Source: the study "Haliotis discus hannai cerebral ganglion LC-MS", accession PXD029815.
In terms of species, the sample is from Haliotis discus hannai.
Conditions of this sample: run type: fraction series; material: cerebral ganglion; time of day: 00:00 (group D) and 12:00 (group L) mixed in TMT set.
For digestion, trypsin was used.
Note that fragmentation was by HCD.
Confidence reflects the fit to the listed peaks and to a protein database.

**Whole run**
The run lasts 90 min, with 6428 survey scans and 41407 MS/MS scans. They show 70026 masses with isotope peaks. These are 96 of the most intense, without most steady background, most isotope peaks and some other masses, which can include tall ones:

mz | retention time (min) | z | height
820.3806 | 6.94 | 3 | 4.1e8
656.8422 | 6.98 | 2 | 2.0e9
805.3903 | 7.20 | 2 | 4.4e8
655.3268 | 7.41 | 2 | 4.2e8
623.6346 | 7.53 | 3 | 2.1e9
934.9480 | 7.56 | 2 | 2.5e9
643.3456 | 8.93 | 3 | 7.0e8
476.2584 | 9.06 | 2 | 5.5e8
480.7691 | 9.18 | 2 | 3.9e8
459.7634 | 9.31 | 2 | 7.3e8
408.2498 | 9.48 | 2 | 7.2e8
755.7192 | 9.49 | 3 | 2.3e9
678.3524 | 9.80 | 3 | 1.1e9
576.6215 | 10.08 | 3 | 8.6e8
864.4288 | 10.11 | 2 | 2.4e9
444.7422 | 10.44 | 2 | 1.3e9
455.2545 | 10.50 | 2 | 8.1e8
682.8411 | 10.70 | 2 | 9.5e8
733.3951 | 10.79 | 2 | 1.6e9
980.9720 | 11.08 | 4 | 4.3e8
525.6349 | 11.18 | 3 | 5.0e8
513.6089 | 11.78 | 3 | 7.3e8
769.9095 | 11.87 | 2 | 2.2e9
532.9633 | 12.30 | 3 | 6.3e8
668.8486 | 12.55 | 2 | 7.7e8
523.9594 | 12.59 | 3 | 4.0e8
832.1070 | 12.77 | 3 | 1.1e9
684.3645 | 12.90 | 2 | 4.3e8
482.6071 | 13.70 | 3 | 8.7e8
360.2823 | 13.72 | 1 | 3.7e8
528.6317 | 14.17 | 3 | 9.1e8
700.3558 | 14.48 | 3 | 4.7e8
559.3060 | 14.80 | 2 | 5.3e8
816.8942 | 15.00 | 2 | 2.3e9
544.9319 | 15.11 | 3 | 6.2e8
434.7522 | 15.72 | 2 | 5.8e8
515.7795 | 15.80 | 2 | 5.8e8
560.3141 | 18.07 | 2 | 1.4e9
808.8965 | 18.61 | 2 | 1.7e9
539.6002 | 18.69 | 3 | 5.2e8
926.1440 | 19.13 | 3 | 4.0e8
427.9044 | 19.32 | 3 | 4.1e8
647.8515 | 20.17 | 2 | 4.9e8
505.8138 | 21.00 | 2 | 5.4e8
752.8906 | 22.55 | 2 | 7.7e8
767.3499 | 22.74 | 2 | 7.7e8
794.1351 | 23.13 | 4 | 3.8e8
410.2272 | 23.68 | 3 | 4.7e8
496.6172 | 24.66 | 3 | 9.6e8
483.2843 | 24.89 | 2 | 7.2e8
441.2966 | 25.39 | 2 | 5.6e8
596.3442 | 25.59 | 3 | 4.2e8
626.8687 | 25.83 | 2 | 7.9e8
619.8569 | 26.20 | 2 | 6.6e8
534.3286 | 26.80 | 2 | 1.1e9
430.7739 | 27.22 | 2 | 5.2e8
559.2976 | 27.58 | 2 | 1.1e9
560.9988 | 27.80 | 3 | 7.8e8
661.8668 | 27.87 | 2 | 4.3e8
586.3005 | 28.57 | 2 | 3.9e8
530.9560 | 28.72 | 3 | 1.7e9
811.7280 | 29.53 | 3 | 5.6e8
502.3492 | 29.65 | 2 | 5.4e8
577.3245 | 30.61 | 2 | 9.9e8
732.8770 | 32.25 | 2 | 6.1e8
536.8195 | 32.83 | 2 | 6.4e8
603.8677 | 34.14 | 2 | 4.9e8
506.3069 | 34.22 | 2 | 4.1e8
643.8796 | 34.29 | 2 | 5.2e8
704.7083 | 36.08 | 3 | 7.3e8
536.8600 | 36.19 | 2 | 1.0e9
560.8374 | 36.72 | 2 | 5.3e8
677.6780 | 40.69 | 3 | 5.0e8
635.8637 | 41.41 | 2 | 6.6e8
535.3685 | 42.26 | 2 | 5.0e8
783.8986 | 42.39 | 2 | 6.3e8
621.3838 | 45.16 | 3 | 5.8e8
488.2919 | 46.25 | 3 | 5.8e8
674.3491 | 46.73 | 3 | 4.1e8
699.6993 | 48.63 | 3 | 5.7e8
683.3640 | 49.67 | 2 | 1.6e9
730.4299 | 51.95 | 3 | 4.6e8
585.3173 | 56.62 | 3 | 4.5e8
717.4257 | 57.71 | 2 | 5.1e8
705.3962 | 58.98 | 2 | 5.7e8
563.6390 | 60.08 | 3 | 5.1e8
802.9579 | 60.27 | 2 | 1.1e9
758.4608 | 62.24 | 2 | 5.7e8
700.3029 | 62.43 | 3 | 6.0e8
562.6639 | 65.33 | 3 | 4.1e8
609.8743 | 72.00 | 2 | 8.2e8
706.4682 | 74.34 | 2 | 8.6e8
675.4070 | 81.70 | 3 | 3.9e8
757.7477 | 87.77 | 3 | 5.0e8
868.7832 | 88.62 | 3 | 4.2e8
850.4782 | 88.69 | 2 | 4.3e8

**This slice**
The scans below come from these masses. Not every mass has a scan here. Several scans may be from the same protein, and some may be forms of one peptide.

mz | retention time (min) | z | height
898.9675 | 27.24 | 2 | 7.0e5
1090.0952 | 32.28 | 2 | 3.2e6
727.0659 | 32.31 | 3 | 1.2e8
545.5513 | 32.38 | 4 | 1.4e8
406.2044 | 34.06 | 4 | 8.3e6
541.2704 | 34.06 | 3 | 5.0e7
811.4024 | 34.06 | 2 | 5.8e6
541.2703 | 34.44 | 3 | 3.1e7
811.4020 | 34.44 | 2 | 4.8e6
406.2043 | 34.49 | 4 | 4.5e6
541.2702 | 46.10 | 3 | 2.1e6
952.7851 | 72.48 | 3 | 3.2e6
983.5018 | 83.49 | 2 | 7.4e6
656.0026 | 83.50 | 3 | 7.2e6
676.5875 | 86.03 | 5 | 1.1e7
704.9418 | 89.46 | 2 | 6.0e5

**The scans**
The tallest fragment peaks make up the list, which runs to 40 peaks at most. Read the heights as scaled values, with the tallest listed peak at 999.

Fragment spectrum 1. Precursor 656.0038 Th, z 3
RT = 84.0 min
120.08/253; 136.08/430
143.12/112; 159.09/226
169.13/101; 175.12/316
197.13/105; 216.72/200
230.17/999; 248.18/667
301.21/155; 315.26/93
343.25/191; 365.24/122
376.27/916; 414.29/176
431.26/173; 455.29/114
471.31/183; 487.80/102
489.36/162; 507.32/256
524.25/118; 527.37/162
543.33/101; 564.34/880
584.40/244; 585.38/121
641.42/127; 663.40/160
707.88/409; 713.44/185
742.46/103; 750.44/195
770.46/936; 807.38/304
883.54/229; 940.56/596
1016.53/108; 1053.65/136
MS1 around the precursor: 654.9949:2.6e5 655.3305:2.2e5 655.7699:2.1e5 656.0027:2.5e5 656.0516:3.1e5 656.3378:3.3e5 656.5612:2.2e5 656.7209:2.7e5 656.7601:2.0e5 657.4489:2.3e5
Explained peaks:
y1 +R 175.12
y4 +SFD 524.25
y6 +PW 807.38
b1 +[TMT6plex]-A 301.21
b2 +I 414.29
b3 +L 527.37
b4 +G 584.40
b5 +G 641.42
b6 +E 770.46
b7 +L 883.54
a6 742.46
imm. F 120.08
imm. W 159.09
whole tag 230.17
Hits:
- [TMT6plex]-AILGGELEM[Oxidation]PWSFDR (99%)

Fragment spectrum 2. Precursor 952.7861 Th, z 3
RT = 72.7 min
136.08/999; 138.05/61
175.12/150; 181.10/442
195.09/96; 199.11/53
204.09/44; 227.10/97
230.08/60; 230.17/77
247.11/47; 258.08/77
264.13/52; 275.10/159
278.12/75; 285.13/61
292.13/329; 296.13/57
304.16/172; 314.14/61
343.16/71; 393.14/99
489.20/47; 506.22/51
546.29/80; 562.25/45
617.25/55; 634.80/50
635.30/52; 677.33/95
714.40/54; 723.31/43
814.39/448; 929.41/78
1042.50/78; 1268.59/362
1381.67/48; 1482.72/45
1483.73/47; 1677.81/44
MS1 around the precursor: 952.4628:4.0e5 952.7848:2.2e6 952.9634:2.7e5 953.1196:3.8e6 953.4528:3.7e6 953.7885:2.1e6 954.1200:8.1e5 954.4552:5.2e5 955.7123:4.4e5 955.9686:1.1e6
Explained peaks:
y1 +R 175.12
y2 +E 304.16
y4 +LE 546.29
y5 +M 677.33
y6 +H 814.39
y7 +D 929.41
y8 +L 1042.50
y10 +PE 1268.59
y10++ 634.80
y11 +I 1381.67
y12 +T 1482.72
b2 +YQ 292.13
b2-NH3 275.10
a2 264.13
internal HG 195.09
internal PE-CO 199.11
internal PE 227.10
internal DN 230.08
internal GHT-H2O 278.12
internal FH 285.13
internal GHT 296.13
internal DNL 343.16
internal YDN 393.14
internal YDNL 506.22
internal PELDHM 723.31
imm. Y 136.08
y10++ isotope 635.30
y12 isotope 1483.73
Hits:
- YQYDNLVFHGHTIPELDHMLEER (99%)

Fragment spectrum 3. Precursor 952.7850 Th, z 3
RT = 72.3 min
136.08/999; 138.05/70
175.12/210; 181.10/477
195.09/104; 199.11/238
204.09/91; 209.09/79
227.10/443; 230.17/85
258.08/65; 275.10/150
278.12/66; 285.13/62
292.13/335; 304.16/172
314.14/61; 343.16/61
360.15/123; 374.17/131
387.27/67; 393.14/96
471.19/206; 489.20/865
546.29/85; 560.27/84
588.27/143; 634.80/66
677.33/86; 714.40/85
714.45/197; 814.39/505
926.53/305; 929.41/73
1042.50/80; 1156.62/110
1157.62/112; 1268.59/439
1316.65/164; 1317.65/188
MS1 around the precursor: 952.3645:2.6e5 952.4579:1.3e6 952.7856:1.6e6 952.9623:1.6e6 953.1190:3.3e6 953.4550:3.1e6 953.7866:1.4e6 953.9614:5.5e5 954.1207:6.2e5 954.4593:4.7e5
Same precursor as scan 2 and at about the same time. Recurring here: that scan's y2, y4, y5, y6, y7, y8, y10 and y10++.
Explained peaks:
y1 +R 175.12
y2 +E 304.16
y4 +LE 546.29
y5 +M 677.33
y6 +H 814.39
y7 +D 929.41
y8 +L 1042.50
y10 +PE 1268.59
y10++ 634.80
b2 +YQ 292.13
b2-NH3 275.10
internal HG 195.09
internal PE-CO 199.11
internal PE-H2O 209.09
internal PE 227.10
internal FH 285.13
internal DNL 343.16
internal YDN 393.14
imm. Y 136.08
Hits:
- YQYDNLVFHGHTIPELDHMLEER (90%)

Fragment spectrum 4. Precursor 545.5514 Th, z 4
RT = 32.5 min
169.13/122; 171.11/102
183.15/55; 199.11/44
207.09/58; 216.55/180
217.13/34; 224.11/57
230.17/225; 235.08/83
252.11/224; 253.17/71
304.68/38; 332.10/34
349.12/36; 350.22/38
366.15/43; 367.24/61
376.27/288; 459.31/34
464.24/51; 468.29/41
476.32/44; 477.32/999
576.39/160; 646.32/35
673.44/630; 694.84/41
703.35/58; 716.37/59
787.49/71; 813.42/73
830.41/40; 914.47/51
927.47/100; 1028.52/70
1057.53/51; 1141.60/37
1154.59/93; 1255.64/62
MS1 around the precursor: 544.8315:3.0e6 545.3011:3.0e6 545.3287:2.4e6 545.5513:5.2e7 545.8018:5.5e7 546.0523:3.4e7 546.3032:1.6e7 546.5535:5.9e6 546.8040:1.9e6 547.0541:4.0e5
Explained peaks:
y1 +K[TMT6plex] 376.27
y2 +T 477.32
y3 +V 576.39
y4 +P 673.44
y5 +N 787.49
b2 +TP 199.11
b4 +LR 468.29
b8 914.47
b9 +N 1028.52
b10 +I 1141.60
b11 +N 1255.64
y2-H2O 459.31
a2 171.11
internal NH-CO 224.11
internal NH 252.11
internal NHN 366.15
internal PLR 367.24
whole tag 230.17
Hits:
- TPLRPFSDNINHNPVTK[TMT6plex] (99%)

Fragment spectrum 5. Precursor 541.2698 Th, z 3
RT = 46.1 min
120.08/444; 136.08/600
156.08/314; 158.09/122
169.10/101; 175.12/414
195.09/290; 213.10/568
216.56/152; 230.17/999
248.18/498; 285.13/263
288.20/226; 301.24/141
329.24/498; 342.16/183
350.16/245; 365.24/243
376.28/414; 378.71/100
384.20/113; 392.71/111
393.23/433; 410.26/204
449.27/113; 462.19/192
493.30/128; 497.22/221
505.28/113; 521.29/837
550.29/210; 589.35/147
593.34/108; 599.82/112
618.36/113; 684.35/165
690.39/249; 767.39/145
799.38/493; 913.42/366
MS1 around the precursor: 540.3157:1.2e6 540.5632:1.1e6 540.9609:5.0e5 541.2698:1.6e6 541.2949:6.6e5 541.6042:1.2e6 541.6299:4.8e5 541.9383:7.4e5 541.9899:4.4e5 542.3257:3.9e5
Explained peaks:
y1 +H 156.08
y2 +G 213.10
y3 +H 350.16
y4 +F 497.22
b1 +[TMT6plex]-Y 393.23
b2 +Q 521.29
b3 +Y 684.35
b4 +D 799.38
b5 +N 913.42
y2-H2O 195.09
a1 365.24
a2 493.30
internal FH 285.13
internal FHG 342.16
internal VFH 384.20
imm. F 120.08
imm. Y 136.08
whole tag 230.17
Hits:
- [TMT6plex]-YQYDNLVFHGH (99%)

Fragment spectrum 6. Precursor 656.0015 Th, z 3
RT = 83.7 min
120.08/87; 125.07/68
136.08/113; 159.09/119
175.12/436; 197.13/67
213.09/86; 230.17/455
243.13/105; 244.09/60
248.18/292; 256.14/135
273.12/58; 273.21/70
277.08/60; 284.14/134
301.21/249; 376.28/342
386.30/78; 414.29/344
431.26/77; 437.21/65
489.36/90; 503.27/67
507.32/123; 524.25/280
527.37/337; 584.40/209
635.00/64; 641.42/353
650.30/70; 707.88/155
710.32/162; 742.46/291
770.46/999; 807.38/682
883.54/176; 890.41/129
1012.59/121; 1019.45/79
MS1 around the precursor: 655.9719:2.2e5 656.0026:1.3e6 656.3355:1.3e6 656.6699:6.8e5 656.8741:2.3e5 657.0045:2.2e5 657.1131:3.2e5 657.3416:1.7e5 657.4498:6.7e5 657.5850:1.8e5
The same precursor as scan 1 and at about the same time. Recurring here: that scan's b3, b4, b5, b6, b7, y1, y4 and y6.
Explained peaks:
y1 +R 175.12
y3 +FD 437.21
y4 +S 524.25
y5 +W 710.32
y6 +P 807.38
b1 +[TMT6plex]-A 301.21
b2 +I 414.29
b3 +L 527.37
b4 +G 584.40
b5 +G 641.42
b6 +E 770.46
b7 +L 883.54
b8 +E 1012.59
y2-NH3 273.12
y7-CH4SO 890.41
y8-CH4SO 1019.45
a1 273.21
a2 386.30
a6 742.46
internal EL 243.13
internal GGE 244.09
internal PW-CO 256.14
internal EM[Oxidation] 277.08
internal PW 284.14
imm. F 120.08
imm. W 159.09
whole tag 230.17
Hits:
- [TMT6plex]-AILGGELEM[Oxidation]PWSFDR (99%)

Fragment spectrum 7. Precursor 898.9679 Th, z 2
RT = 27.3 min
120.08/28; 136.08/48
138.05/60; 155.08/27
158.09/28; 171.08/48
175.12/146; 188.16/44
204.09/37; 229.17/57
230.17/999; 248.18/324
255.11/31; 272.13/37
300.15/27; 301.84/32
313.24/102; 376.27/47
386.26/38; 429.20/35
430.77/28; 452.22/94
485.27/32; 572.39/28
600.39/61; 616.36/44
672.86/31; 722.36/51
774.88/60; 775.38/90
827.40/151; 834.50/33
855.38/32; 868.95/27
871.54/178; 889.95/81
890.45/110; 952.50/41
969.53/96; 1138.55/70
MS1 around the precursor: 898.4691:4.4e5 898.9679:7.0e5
Explained peaks:
y1 +R 175.12
y3 +YN 452.22
y6 +VFE 827.40
y9 +PVD 1138.55
b7 969.53
b7++ 485.27
b10++ +VFE 672.86
y1-NH3 158.09
y2-NH3 272.13
b7-NH3 952.50
prec-NH3++ 889.95
imm. F 120.08
imm. Y 136.08
whole tag 230.17
prec-NH3++ isotope 890.45
Hits:
- [TMT6plex]-ANSRPVDVFEYNR via the M+1 peak (75%)

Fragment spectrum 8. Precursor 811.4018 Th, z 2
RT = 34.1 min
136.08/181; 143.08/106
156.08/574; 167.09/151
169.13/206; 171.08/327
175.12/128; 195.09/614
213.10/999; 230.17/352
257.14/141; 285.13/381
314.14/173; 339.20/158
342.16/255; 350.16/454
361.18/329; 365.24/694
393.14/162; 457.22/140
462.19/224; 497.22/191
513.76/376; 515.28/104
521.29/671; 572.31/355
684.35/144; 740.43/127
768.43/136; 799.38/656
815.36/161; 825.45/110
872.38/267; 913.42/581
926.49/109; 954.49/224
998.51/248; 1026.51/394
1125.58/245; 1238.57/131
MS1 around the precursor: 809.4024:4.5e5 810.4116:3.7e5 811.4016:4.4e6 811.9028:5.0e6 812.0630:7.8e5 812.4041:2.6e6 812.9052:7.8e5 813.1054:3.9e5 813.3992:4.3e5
The same neutral mass as scan 5, at another charge, but 12 min earlier. Shared peaks include that scan's b2, b3, b4, b5, y1, y2, y3 and y4.
Explained peaks:
y1 +H 156.08
y2 +G 213.10
y3 +H 350.16
y4 +F 497.22
b2 +[TMT6plex]-YQ 521.29
b3 +Y 684.35
b4 +D 799.38
b5 +N 913.42
b6 +L 1026.51
b7 +V 1125.58
y2-H2O 195.09
a1 365.24
a6 998.51
internal FH-CO 257.14
internal FH 285.13
internal FHG 342.16
internal YDN 393.14
imm. Y 136.08
whole tag 230.17
Hits:
- [TMT6plex]-YQYDNLVFHGH (99%)

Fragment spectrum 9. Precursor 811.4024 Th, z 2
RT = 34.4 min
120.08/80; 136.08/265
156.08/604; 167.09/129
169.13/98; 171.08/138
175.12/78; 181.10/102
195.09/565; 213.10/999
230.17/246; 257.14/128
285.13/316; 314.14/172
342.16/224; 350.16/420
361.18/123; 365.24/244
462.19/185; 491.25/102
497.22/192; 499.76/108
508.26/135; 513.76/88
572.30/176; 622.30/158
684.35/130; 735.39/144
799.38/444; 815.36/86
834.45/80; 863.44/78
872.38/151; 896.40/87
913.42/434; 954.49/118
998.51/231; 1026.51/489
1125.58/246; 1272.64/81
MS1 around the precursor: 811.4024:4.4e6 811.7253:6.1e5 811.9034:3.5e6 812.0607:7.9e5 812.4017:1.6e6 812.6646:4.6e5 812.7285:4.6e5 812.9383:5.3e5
Same precursor as scan 8 and at about the same time. Shared peaks include that scan's b4, b5, b6, b7, y1, y2, y3 and y4.
Explained peaks:
y1 +H 156.08
y2 +G 213.10
y3 +H 350.16
y4 +F 497.22
b3 +[TMT6plex]-YQY 684.35
b4 +D 799.38
b5 +N 913.42
b6 +L 1026.51
b7 +V 1125.58
b8 +F 1272.64
y2-H2O 195.09
b5-NH3 896.40
a1 365.24
a6 998.51
internal FH-CO 257.14
internal FH 285.13
internal FHG 342.16
imm. F 120.08
imm. Y 136.08
whole tag 230.17
Hits:
- [TMT6plex]-YQYDNLVFHGH (99%)

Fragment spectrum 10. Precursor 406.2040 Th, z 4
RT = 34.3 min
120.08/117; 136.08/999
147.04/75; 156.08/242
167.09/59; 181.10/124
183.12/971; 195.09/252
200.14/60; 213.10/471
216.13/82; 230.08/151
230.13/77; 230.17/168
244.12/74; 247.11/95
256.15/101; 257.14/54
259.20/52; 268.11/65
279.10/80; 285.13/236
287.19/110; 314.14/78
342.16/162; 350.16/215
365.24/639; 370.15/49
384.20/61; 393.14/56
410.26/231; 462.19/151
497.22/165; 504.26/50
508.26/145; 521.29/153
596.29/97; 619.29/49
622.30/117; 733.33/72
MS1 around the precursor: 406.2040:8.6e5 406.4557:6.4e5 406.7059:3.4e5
The same neutral mass as scan 5, at another charge, but 12 min earlier. Shared peaks include scan 5's b2, y1, y2, y3 and y4.
Explained peaks:
y1 +H 156.08
y2 +G 213.10
y3 +H 350.16
y4 +F 497.22
y5 +V 596.29
b2 +[TMT6plex]-YQ 521.29
y2-H2O 195.09
b2-NH3 504.26
a1 365.24
internal DN 230.08
internal FH-CO 257.14
internal YD 279.10
internal FH 285.13
internal FHG 342.16
internal VFH 384.20
internal YDN 393.14
imm. F 120.08
imm. Y 136.08
whole tag 230.17
Hits:
- [TMT6plex]-YQYDNLVFHGH (99%)

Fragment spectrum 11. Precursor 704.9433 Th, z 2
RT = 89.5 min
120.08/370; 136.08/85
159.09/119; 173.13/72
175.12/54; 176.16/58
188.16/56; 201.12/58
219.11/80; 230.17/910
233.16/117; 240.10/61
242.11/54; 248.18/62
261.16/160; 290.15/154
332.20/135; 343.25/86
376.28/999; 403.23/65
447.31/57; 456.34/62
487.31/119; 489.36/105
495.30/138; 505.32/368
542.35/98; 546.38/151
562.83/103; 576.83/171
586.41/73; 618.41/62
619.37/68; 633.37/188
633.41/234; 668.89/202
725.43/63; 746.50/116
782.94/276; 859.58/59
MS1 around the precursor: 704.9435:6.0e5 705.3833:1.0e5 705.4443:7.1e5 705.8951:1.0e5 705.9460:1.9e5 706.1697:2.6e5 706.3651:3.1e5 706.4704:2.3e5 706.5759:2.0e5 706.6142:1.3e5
Explained peaks:
y1 +K[TMT6plex] 376.28
y2 +I 489.36
y3 +G 546.38
y4 +S 633.41
y5 +L 746.50
y6 +L 859.58
b2 +IF 261.16
b3 +A 332.20
b4 +A 403.23
a2 233.16
internal FAA 290.15
imm. F 120.08
whole tag 230.17
Hits:
- IFAAFLLSGIK[TMT6plex] (99%)

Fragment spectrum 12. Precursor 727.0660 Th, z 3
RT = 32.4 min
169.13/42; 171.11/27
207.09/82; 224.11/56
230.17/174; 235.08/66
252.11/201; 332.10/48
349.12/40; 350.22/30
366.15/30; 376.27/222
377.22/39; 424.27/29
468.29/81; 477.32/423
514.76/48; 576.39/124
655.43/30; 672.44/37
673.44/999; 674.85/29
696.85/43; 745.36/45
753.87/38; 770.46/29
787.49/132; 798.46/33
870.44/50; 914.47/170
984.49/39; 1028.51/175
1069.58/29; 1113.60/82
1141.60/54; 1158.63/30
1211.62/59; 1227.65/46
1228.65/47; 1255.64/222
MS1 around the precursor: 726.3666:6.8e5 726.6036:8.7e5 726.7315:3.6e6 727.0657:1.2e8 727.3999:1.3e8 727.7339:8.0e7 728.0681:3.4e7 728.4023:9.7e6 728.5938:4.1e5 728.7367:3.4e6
Same neutral mass as scan 4, at another charge and at about the same time. The peaks in common include that scan's b9, b10, b11, y1, y2, y3, y4 and y5.
Explained peaks:
y1 +K[TMT6plex] 376.27
y2 +T 477.32
y3 +V 576.39
y4 +P 673.44
y5 +N 787.49
b4 468.29
b8 914.47
b9 +N 1028.51
b9++ 514.76
b10 +I 1141.60
b11 +N 1255.64
b12++ +H 696.85
b13++ +N 753.87
y4-H2O 655.43
y5-NH3 770.46
b13-NH3++ 745.36
a2 171.11
a10 1113.60
a11 1227.65
internal NH-CO 224.11
internal NH 252.11
internal NHN 366.15
whole tag 230.17
a11 isotope 1228.65
Hits:
- TPLRPFSDNINHNPVTK[TMT6plex] (99%)

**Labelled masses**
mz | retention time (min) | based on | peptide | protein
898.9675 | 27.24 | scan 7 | [TMT6plex]-ANSRPVDVFEYNR via the M+1 peak (uncertain) | Hemocyanin type 1 (A0A7R6RYX0), if the peptide is right
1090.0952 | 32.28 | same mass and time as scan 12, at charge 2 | TPLRPFSDNINHNPVTK[TMT6plex] | Hemocyanin type 1 (A0A7R6RYX0)
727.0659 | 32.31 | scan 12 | TPLRPFSDNINHNPVTK[TMT6plex] | Hemocyanin type 1 (A0A7R6RYX0)
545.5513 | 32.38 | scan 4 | TPLRPFSDNINHNPVTK[TMT6plex] | Hemocyanin type 1 (A0A7R6RYX0)
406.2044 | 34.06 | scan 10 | [TMT6plex]-YQYDNLVFHGH | Hemocyanin type 1 (A0A7R6RYX0)
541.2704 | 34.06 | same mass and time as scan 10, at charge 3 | [TMT6plex]-YQYDNLVFHGH | Hemocyanin type 1 (A0A7R6RYX0)
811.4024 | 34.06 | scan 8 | [TMT6plex]-YQYDNLVFHGH | Hemocyanin type 1 (A0A7R6RYX0)
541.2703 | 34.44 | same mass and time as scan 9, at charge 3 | [TMT6plex]-YQYDNLVFHGH | Hemocyanin type 1 (A0A7R6RYX0)
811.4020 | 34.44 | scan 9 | [TMT6plex]-YQYDNLVFHGH | Hemocyanin type 1 (A0A7R6RYX0)
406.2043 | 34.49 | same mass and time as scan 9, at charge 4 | [TMT6plex]-YQYDNLVFHGH | Hemocyanin type 1 (A0A7R6RYX0)
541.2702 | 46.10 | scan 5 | [TMT6plex]-YQYDNLVFHGH | Hemocyanin type 1 (A0A7R6RYX0)
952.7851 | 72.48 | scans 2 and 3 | YQYDNLVFHGHTIPELDHMLEER | Hemocyanin type 1 (A0A7R6RYX0)
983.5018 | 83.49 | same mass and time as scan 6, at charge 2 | [TMT6plex]-AILGGELEM[Oxidation]PWSFDR | Hemocyanin type 1 (A0A7R6RYX0)
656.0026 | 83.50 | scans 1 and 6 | [TMT6plex]-AILGGELEM[Oxidation]PWSFDR | Hemocyanin type 1 (A0A7R6RYX0)
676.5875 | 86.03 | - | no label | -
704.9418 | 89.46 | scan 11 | IFAAFLLSGIK[TMT6plex] | Hemocyanin type 1 (A0A7R6RYX0)

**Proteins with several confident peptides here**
- Scans 1, 2, 3, 4, 5, 6, 8, 9, 10, 11 and 12: 5 peptides of Hemocyanin type 1 (A0A7R6RYX0, Haliotis discus). These scans cover residues 2753-2769, 2785-2807, 2813-2823 and 2846-2860 of its 3420 residues. Scan 7 may belong here too.